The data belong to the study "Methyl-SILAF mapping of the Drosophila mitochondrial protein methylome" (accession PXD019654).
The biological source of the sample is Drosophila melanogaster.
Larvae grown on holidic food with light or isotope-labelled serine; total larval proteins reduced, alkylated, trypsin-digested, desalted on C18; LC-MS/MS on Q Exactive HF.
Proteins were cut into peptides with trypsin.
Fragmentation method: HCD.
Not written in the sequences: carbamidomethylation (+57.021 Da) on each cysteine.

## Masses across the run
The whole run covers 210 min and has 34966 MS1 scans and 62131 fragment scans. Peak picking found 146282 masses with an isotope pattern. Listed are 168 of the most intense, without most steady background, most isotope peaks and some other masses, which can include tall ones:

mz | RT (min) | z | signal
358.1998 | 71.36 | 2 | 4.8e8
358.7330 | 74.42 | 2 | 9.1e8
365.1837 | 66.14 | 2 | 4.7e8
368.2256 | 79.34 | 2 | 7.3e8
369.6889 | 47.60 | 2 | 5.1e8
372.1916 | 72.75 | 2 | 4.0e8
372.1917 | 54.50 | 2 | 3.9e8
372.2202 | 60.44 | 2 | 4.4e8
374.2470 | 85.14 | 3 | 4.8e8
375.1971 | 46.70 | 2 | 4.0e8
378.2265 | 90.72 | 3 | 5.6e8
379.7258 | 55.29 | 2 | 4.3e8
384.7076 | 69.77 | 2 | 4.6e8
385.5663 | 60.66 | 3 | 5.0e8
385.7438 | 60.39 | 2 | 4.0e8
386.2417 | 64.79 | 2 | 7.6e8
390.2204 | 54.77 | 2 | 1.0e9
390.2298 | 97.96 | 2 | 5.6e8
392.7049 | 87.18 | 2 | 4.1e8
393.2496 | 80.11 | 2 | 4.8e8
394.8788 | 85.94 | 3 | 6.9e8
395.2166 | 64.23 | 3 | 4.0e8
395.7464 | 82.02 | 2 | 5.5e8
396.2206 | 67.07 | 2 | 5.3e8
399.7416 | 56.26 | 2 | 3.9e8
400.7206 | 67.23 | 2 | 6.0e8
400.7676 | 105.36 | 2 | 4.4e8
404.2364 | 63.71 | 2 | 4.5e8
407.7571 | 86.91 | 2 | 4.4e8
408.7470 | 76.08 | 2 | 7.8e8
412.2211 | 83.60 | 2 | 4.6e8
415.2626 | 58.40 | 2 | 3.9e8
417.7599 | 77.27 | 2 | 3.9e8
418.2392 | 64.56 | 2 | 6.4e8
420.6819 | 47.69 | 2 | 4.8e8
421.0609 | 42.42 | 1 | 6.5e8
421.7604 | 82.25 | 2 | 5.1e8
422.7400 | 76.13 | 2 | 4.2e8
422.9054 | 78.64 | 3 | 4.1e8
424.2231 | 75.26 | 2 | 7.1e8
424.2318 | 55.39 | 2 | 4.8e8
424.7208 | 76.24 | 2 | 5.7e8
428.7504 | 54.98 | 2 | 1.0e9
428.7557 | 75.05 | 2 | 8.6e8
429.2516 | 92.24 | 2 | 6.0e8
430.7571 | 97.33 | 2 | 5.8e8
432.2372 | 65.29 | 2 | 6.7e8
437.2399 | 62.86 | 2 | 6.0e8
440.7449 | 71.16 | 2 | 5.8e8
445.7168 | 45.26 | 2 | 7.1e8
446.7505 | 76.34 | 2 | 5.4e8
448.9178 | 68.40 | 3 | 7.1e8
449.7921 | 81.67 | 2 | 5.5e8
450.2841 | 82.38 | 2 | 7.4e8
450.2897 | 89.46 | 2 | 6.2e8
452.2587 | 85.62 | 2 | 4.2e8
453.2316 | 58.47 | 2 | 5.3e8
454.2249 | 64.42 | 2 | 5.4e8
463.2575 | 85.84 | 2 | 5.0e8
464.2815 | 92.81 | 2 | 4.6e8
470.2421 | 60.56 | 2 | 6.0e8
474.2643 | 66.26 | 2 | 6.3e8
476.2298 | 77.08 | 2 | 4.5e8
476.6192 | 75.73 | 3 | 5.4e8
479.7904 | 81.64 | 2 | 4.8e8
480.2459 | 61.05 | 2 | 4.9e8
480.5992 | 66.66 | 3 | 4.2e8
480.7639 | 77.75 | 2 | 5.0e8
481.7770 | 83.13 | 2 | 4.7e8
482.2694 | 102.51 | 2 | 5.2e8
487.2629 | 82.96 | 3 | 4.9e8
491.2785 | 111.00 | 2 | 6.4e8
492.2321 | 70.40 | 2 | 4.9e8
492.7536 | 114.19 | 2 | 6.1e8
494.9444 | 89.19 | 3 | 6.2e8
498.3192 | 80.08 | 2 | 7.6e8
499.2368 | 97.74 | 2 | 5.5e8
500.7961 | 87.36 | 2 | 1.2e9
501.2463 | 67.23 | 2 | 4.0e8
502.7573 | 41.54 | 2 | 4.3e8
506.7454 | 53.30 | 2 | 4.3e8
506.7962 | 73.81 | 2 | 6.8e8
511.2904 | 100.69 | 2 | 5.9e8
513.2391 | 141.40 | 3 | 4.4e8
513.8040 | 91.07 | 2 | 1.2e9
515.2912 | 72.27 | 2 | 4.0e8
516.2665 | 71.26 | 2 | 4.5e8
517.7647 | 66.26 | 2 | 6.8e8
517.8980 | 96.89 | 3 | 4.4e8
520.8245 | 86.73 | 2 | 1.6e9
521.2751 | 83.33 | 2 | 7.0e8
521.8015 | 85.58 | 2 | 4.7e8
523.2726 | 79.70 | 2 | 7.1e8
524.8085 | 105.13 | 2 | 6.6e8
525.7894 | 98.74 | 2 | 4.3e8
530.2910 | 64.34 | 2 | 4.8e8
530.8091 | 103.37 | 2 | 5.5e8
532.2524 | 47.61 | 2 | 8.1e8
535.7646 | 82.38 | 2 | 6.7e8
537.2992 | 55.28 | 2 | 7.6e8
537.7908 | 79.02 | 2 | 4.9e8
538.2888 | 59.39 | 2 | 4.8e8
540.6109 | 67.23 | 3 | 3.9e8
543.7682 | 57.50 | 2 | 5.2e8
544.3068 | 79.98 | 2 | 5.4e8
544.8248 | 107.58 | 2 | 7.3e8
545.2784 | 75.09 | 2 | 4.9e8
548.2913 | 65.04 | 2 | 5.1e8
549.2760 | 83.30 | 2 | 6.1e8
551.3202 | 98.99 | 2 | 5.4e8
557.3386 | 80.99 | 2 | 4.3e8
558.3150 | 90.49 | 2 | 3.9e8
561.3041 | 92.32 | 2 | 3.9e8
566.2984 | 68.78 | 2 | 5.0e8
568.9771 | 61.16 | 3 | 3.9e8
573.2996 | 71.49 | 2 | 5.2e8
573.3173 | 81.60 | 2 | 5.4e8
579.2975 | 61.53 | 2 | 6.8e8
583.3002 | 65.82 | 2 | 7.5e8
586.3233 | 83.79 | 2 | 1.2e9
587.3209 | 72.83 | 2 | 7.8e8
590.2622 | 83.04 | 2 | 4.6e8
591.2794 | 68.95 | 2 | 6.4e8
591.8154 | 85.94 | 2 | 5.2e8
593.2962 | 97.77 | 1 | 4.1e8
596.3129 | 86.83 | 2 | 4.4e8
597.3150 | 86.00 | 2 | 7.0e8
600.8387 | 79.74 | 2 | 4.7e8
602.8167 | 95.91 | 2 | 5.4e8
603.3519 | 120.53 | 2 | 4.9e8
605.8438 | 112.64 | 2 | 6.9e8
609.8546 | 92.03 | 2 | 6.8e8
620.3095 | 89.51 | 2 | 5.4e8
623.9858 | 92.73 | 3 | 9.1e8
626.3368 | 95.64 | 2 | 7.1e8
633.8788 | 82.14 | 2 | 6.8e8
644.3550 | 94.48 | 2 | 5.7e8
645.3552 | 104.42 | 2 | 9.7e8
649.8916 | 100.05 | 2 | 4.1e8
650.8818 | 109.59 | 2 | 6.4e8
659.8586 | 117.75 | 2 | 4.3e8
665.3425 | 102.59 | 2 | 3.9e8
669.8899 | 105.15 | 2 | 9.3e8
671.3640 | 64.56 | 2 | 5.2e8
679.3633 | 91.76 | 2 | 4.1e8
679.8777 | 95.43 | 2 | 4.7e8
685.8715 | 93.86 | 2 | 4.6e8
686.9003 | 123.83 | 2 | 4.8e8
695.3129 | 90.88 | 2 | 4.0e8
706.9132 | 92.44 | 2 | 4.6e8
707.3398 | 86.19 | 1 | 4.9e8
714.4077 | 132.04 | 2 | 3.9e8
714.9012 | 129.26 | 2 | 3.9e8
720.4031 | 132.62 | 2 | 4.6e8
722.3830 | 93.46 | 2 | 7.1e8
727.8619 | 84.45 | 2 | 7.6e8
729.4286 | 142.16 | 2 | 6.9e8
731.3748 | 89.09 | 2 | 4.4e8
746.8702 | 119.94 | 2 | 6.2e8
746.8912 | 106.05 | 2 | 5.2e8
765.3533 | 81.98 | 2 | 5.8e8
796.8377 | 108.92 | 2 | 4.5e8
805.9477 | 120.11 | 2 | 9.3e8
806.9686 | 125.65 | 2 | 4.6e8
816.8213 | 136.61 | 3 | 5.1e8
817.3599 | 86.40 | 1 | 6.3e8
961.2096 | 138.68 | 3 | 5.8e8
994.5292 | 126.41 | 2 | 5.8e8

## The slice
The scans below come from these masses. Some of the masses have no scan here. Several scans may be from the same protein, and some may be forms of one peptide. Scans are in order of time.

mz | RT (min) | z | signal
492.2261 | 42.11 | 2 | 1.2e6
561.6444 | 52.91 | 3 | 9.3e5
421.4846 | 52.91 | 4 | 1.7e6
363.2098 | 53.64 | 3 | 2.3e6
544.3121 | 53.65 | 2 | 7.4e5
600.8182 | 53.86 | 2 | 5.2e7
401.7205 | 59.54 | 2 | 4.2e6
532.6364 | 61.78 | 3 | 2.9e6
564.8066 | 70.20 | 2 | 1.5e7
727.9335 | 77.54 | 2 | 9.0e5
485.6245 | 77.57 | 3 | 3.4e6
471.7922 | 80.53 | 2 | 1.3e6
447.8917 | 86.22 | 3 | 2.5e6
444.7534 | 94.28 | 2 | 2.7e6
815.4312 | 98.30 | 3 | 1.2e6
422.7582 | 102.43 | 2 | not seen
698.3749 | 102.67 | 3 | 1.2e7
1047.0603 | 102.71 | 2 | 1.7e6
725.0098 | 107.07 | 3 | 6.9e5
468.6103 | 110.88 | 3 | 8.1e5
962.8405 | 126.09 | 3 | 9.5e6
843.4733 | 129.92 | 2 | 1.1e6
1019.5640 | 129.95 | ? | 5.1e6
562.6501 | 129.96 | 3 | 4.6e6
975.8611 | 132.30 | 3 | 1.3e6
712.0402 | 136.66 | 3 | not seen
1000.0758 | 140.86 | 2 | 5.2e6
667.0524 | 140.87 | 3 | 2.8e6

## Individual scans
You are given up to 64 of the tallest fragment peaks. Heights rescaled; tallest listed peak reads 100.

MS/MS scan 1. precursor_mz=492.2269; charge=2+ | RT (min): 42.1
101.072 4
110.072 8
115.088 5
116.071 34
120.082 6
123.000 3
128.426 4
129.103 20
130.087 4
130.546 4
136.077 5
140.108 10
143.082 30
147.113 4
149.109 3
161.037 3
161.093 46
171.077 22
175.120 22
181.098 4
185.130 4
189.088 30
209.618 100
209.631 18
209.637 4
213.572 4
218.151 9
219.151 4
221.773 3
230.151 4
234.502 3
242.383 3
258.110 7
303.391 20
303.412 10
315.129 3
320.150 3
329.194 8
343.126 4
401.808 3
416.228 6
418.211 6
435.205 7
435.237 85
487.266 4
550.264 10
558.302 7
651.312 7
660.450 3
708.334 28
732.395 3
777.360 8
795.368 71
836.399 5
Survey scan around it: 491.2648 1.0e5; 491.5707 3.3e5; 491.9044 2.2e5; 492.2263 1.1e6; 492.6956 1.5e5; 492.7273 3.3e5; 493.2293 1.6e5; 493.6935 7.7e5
Best candidate: STSGTDPYR
Est. probability: 0.99
Ion assignments: imm. Y = 136.08; a2 = 161.09; b2-H2O = 171.08; y1 = 175.12; b2 = 189.09; b3-H2O = 258.11; b4-H2O = 315.13; y3-NH3 = 418.21; y3 = 435.24; y4 = 550.26; y5 = 651.31; y6 = 708.33; y7-H2O = 777.36; y7 = 795.37

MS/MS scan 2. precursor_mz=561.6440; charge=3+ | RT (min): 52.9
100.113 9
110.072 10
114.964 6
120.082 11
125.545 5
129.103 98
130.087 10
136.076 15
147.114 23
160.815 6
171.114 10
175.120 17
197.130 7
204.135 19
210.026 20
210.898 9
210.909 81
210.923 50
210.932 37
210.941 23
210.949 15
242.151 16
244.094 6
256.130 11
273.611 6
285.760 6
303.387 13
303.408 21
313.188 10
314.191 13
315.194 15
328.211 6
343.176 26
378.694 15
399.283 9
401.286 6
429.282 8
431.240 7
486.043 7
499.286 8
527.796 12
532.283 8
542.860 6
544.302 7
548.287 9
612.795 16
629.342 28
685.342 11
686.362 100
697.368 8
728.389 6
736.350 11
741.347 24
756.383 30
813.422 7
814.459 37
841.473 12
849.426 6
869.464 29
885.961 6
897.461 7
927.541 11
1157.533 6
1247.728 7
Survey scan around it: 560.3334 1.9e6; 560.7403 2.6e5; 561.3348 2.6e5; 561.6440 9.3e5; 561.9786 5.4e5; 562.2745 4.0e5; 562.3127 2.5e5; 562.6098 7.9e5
Best candidate: YRVEHALKGPTQAGR
Est. probability: 0.99
Ion assignments: imm. H = 110.07; imm. Y = 136.08; y1 = 175.12; internal GPT = 256.13; b5++ = 343.18; b6++ = 378.69; y4 = 431.24; b8++ = 499.29; b9++ = 527.80; y5 = 532.28; b4 = 548.29; y6 = 629.34; b5 = 685.34; y7 = 686.36; a6 = 728.39; b6 = 756.38; y8 = 814.46; a7 = 841.47; b7 = 869.46; y9 = 927.54

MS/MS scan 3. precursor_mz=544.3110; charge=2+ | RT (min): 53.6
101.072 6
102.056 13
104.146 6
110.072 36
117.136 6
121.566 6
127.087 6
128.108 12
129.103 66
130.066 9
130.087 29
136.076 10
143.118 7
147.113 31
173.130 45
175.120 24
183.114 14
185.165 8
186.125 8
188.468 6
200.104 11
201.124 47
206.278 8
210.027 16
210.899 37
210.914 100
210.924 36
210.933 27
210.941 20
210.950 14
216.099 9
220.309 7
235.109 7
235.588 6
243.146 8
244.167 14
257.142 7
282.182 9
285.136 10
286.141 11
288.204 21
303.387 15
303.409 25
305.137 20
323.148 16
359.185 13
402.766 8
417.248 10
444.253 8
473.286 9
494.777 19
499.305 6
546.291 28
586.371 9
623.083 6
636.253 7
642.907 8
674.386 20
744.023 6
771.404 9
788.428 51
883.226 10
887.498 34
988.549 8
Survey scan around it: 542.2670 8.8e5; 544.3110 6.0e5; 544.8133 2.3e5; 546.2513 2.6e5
Best candidate: VTVNKEELR
Est. probability: 0.99
Ion assignments: imm. E = 102.06; a2 = 173.13; y1 = 175.12; b2-H2O = 183.11; b2 = 201.12; b3-H2O = 282.18; y2 = 288.20; y3 = 417.25; y7++ = 444.25; y8++ = 494.78; y4 = 546.29; y5 = 674.39; y6-NH3 = 771.40; y6 = 788.43; y7 = 887.50; y8 = 988.55

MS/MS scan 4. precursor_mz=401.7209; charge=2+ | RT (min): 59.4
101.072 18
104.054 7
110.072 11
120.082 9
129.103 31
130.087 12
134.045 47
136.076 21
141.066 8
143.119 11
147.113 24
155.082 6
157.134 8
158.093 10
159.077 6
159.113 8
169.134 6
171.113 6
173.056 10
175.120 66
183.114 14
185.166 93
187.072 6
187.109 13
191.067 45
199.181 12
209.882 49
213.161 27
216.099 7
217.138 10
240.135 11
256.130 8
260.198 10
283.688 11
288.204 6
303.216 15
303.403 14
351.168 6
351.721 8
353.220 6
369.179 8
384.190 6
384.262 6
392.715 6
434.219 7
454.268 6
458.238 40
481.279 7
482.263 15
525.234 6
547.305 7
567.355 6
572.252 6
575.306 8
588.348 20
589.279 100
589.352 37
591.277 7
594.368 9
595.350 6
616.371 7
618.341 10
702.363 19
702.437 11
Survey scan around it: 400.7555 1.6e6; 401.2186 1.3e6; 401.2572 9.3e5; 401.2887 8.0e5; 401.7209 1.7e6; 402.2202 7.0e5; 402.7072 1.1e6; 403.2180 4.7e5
Best candidate: VLMGPER via the M+1 peak
Est. probability: 0.75
Ion assignments: imm. M = 104.05; y1-NH3 = 158.09; y1 = 175.12; a2 = 185.17; b2 = 213.16; y3-NH3 = 384.19; y4 = 458.24; y5-NH3 = 572.25; y5 = 589.28; y6 = 702.36

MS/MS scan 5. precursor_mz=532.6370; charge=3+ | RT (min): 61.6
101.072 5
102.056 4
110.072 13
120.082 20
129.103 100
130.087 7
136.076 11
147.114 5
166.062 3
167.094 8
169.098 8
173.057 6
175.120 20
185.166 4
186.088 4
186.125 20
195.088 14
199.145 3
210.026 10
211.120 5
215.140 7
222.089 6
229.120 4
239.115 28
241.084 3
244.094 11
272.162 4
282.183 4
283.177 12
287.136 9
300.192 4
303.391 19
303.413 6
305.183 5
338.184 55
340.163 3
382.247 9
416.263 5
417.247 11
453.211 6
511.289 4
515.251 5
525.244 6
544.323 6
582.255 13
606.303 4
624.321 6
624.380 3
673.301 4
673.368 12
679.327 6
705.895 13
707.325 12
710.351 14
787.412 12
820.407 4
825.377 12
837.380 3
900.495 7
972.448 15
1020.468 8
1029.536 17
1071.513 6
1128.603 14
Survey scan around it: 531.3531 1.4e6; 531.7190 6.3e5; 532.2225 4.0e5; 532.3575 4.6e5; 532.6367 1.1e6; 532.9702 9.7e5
Best candidate: GKPGKVEINEQQLR
Est. probability: 0.99
Ion assignments: imm. Q = 101.07; imm. E = 102.06; b2-NH3 = 169.10; y1 = 175.12; b2 = 186.13; b3 = 283.18; internal PGKV = 382.25; y3 = 416.26; internal PGKVE = 511.29; y4 = 544.32; y5 = 673.37; y12++ = 705.90; y6 = 787.41; y7 = 900.50; y8 = 1029.54; y9 = 1128.60

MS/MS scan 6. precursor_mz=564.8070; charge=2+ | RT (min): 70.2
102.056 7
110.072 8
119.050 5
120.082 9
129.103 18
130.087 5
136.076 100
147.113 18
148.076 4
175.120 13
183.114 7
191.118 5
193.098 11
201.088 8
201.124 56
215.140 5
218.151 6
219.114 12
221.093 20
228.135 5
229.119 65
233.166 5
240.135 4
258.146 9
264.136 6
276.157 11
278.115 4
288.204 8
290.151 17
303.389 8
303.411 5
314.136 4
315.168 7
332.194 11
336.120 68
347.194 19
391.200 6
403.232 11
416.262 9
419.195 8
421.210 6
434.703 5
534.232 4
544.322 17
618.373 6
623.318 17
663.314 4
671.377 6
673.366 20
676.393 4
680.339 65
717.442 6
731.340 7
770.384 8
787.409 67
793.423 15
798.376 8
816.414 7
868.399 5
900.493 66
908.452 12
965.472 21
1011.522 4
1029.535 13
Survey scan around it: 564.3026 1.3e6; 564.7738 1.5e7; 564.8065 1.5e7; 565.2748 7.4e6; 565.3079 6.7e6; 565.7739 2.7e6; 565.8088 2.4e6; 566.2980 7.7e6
Against scan 5, the neutral mass is about 467.29 Da lighter. The peaks in common include that scan's y1, y3, y4, y5, y6, y7 and y8.
Best candidate: VEINEQQLR
Est. probability: 0.99
Ion assignments: imm. E = 102.06; y1 = 175.12; a2 = 201.12; b2 = 229.12; y2 = 288.20; y3 = 416.26; y4 = 544.32; y5 = 673.37; y6-NH3 = 770.38; y6 = 787.41; y7 = 900.49; y8-H2O = 1011.52; y8 = 1029.54
Another precursor seems to contribute: YGDLGGYANAK [z=2] - y1 = 147.11; y2 = 218.15; b2 = 221.09; y3 = 332.19; b3 = 336.12; y4 = 403.23; y6 = 623.32; y7 = 680.34; y8 = 793.42; y9 = 908.45; y10 = 965.47

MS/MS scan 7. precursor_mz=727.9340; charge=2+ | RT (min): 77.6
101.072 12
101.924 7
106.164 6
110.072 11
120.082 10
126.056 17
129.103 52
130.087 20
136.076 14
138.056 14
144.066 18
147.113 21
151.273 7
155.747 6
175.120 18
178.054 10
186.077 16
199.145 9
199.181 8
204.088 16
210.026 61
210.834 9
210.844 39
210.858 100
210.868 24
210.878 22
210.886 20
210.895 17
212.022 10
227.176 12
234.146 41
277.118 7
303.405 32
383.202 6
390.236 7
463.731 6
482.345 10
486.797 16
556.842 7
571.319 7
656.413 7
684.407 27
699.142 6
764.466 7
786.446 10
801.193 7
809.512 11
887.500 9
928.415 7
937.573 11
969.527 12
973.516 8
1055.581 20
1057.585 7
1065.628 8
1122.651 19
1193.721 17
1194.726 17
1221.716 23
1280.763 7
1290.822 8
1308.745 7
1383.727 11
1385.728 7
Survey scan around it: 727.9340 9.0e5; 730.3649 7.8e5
Best candidate: LLVRPVMQQGVSK
Est. probability: 0.99
Ion assignments: imm. Q = 101.07; y1-H2O = 129.10; y1-NH3 = 130.09; y1 = 147.11; a2 = 199.18; b2 = 227.18; y2 = 234.15; y4 = 390.24; b4 = 482.35; b7 = 809.51; b8 = 937.57; y9 = 973.52; b9 = 1065.63; b10 = 1122.65; a11 = 1193.72; a11 M+1 = 1194.73; b11 = 1221.72; a12 = 1280.76; b12 = 1308.75

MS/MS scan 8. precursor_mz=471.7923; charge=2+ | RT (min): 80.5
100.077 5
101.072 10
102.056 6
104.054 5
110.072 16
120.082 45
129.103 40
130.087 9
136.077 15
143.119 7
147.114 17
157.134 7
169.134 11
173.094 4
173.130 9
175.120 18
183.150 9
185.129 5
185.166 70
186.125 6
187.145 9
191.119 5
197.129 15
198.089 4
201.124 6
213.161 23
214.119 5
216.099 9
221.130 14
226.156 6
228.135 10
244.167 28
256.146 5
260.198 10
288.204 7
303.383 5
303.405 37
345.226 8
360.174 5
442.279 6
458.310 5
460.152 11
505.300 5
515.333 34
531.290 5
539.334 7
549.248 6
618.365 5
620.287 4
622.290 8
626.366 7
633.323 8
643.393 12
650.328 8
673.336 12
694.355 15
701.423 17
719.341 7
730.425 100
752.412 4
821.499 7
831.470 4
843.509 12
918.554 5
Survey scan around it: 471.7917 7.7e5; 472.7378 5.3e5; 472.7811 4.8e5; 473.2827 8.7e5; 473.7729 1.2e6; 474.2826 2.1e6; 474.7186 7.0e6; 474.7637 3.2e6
Best candidate: VLSQGLGLR
Est. probability: 0.99
Ion assignments: imm. Q = 101.07; y1 = 175.12; a2 = 185.17; b2 = 213.16; internal GLG = 228.14; y2 = 288.20; y3 = 345.23; y4 = 458.31; y5 = 515.33; y6-NH3 = 626.37; y6 = 643.39; y7 = 730.43; y8 = 843.51

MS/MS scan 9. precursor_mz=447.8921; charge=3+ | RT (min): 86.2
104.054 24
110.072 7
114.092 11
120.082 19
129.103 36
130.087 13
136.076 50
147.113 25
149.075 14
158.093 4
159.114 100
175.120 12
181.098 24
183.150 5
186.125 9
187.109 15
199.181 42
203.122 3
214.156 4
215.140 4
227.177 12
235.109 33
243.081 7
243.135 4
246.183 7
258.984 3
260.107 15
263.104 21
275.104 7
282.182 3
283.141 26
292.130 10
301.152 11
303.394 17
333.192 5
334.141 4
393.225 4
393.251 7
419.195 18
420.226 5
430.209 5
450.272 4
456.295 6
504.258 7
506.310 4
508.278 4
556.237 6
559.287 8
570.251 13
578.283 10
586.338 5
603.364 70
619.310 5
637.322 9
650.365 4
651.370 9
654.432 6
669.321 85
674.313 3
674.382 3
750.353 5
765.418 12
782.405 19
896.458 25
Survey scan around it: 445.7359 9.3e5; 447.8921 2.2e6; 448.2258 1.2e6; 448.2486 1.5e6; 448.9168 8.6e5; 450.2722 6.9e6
Best candidate: SVMQMKEDFVK
Est. probability: 0.99
Ion assignments: imm. M = 104.05; imm. F = 120.08; y1-H2O = 129.10; y1-NH3 = 130.09; y1 = 147.11; a2 = 159.11; b2 = 187.11; y2 = 246.18; y3 = 393.25; y4 = 508.28; y9++ = 578.28; y5-H2O = 619.31; y5 = 637.32; y6 = 765.42; y7 = 896.46

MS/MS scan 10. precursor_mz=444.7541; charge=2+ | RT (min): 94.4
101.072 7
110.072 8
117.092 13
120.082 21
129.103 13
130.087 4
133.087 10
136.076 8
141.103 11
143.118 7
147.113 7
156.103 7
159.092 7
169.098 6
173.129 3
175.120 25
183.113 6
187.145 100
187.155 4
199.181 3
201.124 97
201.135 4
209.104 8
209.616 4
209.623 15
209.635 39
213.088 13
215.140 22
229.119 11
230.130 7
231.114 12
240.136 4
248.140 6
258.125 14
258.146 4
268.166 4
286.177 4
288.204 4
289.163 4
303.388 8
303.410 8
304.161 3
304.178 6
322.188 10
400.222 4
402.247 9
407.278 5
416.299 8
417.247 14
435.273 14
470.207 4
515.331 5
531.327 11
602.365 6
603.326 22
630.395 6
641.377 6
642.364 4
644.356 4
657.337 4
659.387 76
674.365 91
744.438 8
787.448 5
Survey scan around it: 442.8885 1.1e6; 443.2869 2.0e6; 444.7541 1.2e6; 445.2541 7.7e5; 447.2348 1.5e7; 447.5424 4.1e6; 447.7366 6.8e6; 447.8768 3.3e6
Best candidate: TLAWIER
Est. probability: 0.99
Ion assignments: imm. W = 159.09; y1 = 175.12; a2 = 187.15; b2 = 215.14; b3-H2O = 268.17; b3 = 286.18; y2 = 304.16; y3-NH3 = 400.22; y3 = 417.25; y4 = 603.33; y5-NH3 = 657.34; y5 = 674.37; y6 = 787.45

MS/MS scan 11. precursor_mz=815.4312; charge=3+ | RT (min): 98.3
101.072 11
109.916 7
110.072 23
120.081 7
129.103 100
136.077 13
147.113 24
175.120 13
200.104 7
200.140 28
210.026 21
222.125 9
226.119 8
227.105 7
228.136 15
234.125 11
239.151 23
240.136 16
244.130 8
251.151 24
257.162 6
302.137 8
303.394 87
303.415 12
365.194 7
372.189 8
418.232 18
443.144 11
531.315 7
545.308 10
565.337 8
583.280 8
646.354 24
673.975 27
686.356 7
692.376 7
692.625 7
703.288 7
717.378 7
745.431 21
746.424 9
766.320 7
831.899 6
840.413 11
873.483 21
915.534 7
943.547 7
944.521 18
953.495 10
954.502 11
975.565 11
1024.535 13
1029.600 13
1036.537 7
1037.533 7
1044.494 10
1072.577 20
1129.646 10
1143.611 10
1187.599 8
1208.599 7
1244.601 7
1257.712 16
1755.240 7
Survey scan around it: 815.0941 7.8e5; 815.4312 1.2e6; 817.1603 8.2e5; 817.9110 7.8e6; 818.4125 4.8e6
Best candidate: KQPELGKDDAFAAQAQVTAIADR via the M+1 peak
Est. probability: 0.90
Ion assignments: imm. Q = 101.07; imm. F = 120.08; y1 = 175.12; b2-H2O = 239.15; b2-NH3 = 240.14; b2 = 257.16; y5 = 545.31; y6 = 646.35; b13++ = 686.36; y7 = 745.43; y8 = 873.48; y9 = 944.52; y20-H2O++ = 1036.54; y10 = 1072.58; y11 = 1143.61

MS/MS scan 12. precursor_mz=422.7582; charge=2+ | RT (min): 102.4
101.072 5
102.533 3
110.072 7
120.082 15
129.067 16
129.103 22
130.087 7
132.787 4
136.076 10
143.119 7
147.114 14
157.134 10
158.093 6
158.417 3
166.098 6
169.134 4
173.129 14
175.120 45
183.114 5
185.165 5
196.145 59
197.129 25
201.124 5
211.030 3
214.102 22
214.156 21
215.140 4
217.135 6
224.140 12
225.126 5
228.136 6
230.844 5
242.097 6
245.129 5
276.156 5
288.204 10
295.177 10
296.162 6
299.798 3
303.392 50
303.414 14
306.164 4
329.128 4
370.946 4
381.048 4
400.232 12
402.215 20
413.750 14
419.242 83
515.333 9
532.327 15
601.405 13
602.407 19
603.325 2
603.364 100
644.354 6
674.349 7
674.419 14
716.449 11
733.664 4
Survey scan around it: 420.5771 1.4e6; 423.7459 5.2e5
Best candidate: unidentified

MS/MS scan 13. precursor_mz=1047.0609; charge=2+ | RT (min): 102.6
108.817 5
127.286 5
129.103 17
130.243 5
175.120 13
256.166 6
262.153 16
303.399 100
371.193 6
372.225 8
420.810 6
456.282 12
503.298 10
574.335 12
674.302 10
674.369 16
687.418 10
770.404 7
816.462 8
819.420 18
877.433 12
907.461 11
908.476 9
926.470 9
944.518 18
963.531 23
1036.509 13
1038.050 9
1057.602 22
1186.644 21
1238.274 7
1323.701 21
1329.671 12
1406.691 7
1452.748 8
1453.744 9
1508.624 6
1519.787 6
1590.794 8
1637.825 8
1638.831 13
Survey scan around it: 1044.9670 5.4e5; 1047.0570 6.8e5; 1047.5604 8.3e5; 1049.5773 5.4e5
Best candidate: IKVDGQEHELQELAQISR
Est. probability: 0.98
Ion assignments: y1 = 175.12; y2 = 262.15; internal ELQ = 371.19; b4 = 456.28; y4 = 503.30; y5 = 574.34; y6 = 687.42; b7 = 770.40; y7 = 816.46; y14++ = 819.42; b8 = 907.46; y16++ = 926.47; y8 = 944.52; b9 = 1036.51; prec-H2O++ = 1038.05; y9 = 1057.60; y10 = 1186.64; y11 = 1323.70; b12 = 1406.69; y12 = 1452.75; y12 M+1 = 1453.74; b13 = 1519.79; b14 = 1590.79; y14 = 1637.83; y14 M+1 = 1638.83

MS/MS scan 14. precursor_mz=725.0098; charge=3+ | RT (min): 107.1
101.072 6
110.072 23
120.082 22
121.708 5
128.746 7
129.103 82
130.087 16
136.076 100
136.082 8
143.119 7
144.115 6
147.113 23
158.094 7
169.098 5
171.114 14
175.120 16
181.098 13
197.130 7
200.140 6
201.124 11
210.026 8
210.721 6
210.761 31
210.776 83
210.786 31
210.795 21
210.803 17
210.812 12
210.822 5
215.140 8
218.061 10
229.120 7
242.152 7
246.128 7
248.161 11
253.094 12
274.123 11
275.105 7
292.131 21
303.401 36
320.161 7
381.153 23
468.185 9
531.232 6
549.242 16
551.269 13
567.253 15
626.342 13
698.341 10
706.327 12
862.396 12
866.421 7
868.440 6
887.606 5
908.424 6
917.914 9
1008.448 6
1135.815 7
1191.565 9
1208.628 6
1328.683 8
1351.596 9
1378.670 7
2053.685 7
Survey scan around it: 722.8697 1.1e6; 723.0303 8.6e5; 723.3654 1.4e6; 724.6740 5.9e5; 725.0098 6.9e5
Best candidate: GVYQCIVCHQDLFSSETK via the M+2 peak
Est. probability: 0.90
Ion assignments: imm. Q = 101.07; imm. H = 110.07; imm. F = 120.08; a2 = 129.10; y1-NH3 = 130.09; imm. Y = 136.08; y1 = 147.11; y2 = 248.16; b3 = 320.16; internal HQD = 381.15; y5 = 551.27; y6 = 698.34; y14++ = 862.40; y15-NH3++ = 917.91; y10 = 1191.57; y11 = 1351.60

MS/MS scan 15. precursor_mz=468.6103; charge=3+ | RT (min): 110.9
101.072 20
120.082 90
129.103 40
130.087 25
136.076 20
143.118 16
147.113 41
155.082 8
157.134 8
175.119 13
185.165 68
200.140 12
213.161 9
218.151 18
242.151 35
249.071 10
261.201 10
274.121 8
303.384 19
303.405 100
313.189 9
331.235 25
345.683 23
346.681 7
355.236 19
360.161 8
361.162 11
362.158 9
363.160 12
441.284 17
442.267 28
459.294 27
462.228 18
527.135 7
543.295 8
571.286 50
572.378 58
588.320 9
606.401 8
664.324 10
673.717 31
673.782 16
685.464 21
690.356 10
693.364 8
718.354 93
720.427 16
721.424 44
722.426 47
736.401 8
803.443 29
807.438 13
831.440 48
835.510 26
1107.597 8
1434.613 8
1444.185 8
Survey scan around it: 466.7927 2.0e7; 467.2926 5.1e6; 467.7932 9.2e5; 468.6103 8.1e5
Best candidate: AVRDEFLIQLAK via the M+1 peak
Est. probability: 0.99
Ion assignments: imm. Q = 101.07; imm. F = 120.08; y1-H2O = 129.10; y1-NH3 = 130.09; a2 = 143.12; y1 = 147.11; y2-H2O = 200.14; y2 = 218.15; internal QLA = 313.19; y3 = 331.24; internal LIQ = 355.24; y4-H2O = 441.28; y4-NH3 = 442.27; y4 = 459.29; b5 = 571.29; y5 = 572.38; y6 = 685.46; a6 = 690.36; b6 = 718.35; a7 = 803.44; b7 = 831.44

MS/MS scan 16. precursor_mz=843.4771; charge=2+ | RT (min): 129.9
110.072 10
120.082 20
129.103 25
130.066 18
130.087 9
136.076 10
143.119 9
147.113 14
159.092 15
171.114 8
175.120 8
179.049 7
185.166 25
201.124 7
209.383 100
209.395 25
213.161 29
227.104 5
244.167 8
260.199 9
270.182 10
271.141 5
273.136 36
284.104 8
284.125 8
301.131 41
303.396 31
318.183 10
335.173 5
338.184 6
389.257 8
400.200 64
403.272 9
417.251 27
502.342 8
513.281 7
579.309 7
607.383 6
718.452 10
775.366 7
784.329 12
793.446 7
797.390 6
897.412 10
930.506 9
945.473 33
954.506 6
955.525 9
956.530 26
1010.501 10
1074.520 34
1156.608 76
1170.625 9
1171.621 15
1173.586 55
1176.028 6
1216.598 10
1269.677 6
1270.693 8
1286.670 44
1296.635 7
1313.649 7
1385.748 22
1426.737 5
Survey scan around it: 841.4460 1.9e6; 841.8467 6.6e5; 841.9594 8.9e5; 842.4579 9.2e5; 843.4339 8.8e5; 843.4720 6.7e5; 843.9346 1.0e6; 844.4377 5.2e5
Best candidate: VLFGIPEHADSFILK
Est. probability: 0.90
Ion assignments: imm. H = 110.07; imm. F = 120.08; y1-H2O = 129.10; y1-NH3 = 130.09; y1 = 147.11; a2 = 185.17; b2 = 213.16; y2 = 260.20; internal LFG = 318.18; a4 = 389.26; b4 = 417.25; y4-H2O = 502.34; y5 = 607.38; y7 = 793.45; y8 = 930.51; y10 = 1156.61; y11 = 1269.68; b12 = 1313.65; b13 = 1426.74

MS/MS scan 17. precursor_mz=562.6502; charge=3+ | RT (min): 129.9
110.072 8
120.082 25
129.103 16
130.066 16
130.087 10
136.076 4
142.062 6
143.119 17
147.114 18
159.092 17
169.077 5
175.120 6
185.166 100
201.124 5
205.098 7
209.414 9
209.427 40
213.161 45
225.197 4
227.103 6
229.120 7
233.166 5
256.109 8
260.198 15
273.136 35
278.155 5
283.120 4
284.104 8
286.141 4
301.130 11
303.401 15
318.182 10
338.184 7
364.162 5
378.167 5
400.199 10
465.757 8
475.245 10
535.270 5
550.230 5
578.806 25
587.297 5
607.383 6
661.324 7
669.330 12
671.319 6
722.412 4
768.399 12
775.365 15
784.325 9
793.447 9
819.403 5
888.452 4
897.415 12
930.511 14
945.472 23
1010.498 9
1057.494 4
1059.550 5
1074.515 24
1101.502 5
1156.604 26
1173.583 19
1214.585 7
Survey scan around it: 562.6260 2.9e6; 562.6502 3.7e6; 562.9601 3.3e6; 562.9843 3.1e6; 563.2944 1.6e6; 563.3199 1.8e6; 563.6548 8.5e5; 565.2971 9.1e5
Same neutral mass as scan 16, in a different charge state and at about the same time. Recurring here: that scan's b2, y1, y2, y5, y7, y8 and y10.
Best candidate: VLFGIPEHADSFILK
Est. probability: 0.99
Ion assignments: imm. H = 110.07; imm. F = 120.08; y1-H2O = 129.10; y1-NH3 = 130.09; y1 = 147.11; a2 = 185.17; b2 = 213.16; y2 = 260.20; internal LFG = 318.18; internal PEH = 364.16; y8++ = 465.76; internal PEHAD = 550.23; y10++ = 578.81; y5 = 607.38; y6 = 722.41; y7 = 793.45; y8 = 930.51; y9 = 1059.55; y10 = 1156.60

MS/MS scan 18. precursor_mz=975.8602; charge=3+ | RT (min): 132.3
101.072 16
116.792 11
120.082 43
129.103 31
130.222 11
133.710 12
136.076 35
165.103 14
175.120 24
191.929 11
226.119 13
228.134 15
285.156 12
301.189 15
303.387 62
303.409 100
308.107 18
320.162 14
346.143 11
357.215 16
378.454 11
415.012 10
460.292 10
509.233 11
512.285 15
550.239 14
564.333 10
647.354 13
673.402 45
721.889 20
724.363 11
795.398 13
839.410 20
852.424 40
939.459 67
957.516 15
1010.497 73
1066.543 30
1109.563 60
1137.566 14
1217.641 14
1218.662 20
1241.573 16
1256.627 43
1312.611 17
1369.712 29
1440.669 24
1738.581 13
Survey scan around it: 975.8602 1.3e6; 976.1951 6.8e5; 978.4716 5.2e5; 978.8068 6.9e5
Best candidate: unassigned

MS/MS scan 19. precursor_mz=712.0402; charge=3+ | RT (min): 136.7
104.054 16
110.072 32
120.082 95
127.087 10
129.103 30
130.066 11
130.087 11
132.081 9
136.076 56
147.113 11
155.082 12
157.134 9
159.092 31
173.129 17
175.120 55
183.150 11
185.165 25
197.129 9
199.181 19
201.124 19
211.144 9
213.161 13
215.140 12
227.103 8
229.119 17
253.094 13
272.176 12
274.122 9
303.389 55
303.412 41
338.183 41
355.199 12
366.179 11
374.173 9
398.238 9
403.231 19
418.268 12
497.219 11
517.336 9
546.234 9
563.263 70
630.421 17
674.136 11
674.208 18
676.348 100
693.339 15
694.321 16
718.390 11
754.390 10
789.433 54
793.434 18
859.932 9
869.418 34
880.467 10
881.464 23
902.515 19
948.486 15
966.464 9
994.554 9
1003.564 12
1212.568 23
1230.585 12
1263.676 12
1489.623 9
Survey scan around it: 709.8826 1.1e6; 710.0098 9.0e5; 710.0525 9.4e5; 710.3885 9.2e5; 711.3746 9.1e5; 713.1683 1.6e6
Best candidate: ASTLMLHDPYTLIICLDR via the M+2 peak
Est. probability: 0.99
Ion assignments: imm. M = 104.05; imm. H = 110.07; imm. Y = 136.08; y1 = 175.12; internal TL-H2O = 197.13; internal LD-CO = 201.12; internal TL = 215.14; internal LD = 229.12; internal HD = 253.09; internal IC = 274.12; b4-H2O = 355.20; internal LHD = 366.18; y3 = 403.23; internal MLHD = 497.22; y4-NH3 = 546.23; y4 = 563.26; y5 = 676.35; b7 = 754.39; y6 = 789.43; b8 = 869.42; y7 = 902.52; b9 = 966.46; y8 = 1003.56; b11-H2O = 1212.57; b11 = 1230.59; y10 = 1263.68

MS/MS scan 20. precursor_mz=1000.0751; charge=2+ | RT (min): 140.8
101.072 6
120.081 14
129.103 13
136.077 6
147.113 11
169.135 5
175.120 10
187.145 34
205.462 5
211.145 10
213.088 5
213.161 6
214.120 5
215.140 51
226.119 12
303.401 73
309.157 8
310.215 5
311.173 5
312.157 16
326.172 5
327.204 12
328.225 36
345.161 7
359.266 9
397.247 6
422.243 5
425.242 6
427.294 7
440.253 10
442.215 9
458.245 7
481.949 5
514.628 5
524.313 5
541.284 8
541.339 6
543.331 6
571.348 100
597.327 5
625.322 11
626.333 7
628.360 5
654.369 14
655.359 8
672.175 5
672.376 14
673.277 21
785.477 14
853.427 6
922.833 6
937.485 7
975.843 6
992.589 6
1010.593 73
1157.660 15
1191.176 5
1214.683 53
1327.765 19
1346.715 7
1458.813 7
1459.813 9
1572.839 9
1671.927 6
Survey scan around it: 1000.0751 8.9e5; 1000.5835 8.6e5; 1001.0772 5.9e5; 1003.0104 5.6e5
Best candidate: TIIVNMIGFPQTIPDVLK
Est. probability: 0.99
Ion assignments: imm. Q = 101.07; imm. F = 120.08; y1-H2O = 129.10; y1 = 147.11; a2 = 187.15; internal IP = 211.15; internal PD = 213.09; internal IV = 213.16; internal VN = 214.12; b2 = 215.14; internal PQ = 226.12; b3-H2O = 310.22; internal PDV = 312.16; internal IPD = 326.17; internal IVN = 327.20; b3 = 328.23; internal VNM = 345.16; y3 = 359.27; internal IPDV = 425.24; b4 = 427.29; internal PQTI = 440.25; internal IVNM = 458.25; b5-NH3 = 524.31; b5 = 541.34; y5 = 571.35; b6-H2O = 654.37; b6-NH3 = 655.36; b6 = 672.38; y7 = 785.48; y9-H2O = 992.59; y9 = 1010.59; y10 = 1157.66; b11 = 1214.68; y12 = 1327.77; y13 = 1458.81; y13 M+1 = 1459.81; y14 = 1572.84; y15 = 1671.93

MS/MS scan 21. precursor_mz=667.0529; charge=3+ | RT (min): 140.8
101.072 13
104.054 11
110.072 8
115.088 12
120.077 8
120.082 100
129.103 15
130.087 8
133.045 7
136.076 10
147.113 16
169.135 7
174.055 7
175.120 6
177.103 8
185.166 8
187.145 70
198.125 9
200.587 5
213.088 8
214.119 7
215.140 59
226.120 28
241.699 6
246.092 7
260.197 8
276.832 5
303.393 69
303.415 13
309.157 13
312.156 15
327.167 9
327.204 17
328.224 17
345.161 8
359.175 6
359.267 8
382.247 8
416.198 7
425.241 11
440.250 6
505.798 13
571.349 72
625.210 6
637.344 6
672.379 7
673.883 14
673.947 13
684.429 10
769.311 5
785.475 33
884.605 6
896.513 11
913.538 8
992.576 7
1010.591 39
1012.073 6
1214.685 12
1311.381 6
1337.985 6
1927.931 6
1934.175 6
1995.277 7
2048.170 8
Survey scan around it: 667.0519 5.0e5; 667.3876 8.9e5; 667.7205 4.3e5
The same neutral mass as scan 20, at another charge and at about the same time. The peaks in common include scan 20's b2, b3, b6, y1, y3, y5, y7 and y9.
Best candidate: TIIVNMIGFPQTIPDVLK
Est. probability: 0.99
Ion assignments: imm. Q = 101.07; imm. M = 104.05; imm. F = 120.08; y1-H2O = 129.10; y1-NH3 = 130.09; y1 = 147.11; a2 = 187.15; internal PQ-CO = 198.13; internal PD = 213.09; internal VN = 214.12; b2 = 215.14; internal PQ = 226.12; internal NM = 246.09; y2 = 260.20; internal PQT-H2O = 309.16; internal PDV = 312.16; internal PQT = 327.17; internal IVN = 327.20; b3 = 328.22; internal VNM = 345.16; internal NMI = 359.18; y3 = 359.27; internal NMIG = 416.20; internal IPDV = 425.24; internal PQTI = 440.25; y9++ = 505.80; y5 = 571.35; b6 = 672.38; y6 = 684.43; y7 = 785.48; y8-NH3 = 896.51; y8 = 913.54; y9-H2O = 992.58; y9 = 1010.59; y11 = 1214.69

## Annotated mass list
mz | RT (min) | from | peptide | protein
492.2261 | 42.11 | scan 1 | STSGTDPYR | GCS2alpha
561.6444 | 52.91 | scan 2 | YRVEHALKGPTQAGR | GCS2alpha
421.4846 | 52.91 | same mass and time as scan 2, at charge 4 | YRVEHALKGPTQAGR | GCS2alpha
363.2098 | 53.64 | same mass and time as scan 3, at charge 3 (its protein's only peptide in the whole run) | VTVNKEELR | SelR (rests on one peptide)
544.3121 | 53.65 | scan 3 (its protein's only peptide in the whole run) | VTVNKEELR | SelR (rests on one peptide)
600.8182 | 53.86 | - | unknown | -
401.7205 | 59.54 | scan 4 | VLMGPER via the M+1 peak (uncertain) | -
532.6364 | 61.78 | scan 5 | GKPGKVEINEQQLR | mRRF1
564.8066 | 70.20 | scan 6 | VEINEQQLR | mRRF1
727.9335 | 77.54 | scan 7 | LLVRPVMQQGVSK | GCS2alpha
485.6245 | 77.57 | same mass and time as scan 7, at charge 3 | LLVRPVMQQGVSK | GCS2alpha
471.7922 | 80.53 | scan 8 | VLSQGLGLR | Had2
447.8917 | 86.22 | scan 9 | SVMQMKEDFVK | mRRF1
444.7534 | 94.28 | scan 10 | TLAWIER | GCS2alpha
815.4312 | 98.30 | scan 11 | KQPELGKDDAFAAQAQVTAIADR via the M+1 peak | mRRF1
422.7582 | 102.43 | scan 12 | unknown | -
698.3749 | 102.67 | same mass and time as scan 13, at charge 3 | IKVDGQEHELQELAQISR | mRRF1
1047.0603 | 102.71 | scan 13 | IKVDGQEHELQELAQISR | mRRF1
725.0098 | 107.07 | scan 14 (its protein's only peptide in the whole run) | GVYQCIVCHQDLFSSETK via the M+2 peak | SelR (rests on one peptide)
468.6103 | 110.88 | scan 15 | AVRDEFLIQLAK via the M+1 peak | Had2
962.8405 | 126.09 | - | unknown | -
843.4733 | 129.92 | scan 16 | VLFGIPEHADSFILK | GCS2alpha
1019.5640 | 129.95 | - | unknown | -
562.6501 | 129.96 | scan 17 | VLFGIPEHADSFILK | GCS2alpha
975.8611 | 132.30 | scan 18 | unknown | -
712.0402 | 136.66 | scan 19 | ASTLMLHDPYTLIICLDR via the M+2 peak | GCS2alpha
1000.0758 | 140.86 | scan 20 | TIIVNMIGFPQTIPDVLK | mRRF1
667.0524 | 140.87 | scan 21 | TIIVNMIGFPQTIPDVLK | mRRF1

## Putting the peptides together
- Scans 1, 2, 7, 10, 16, 17 and 19: 6 peptides of Glucosidase II subunit alpha (GCS2alpha, Q7KMM4). These scans cover residues 101-115, 235-258, 729-741, 801-818 and 865-871 of its 924 residues.
- Scans 3 and 14: 2 peptides of Methionine-R-sulfoxide reductase B1 (SelR, Q8INK9). These scans cover residues 50-58 and 89-106 of its 208 residues.
- Scans 5, 6, 9, 11, 13, 20 and 21: 6 peptides of Ribosome-recycling factor, mitochondrial (mRRF1, Q8T0M6). These scans cover residues 59-72, 87-97, 113-130, 135-152 and 213-235 of its 254 residues.
- Scans 8 and 15: 2 peptides of Beta hydroxy acid dehydrogenase 2 (Had2, Q5U1B0). These scans cover residues 220-228 and 298-309 of its 315 residues.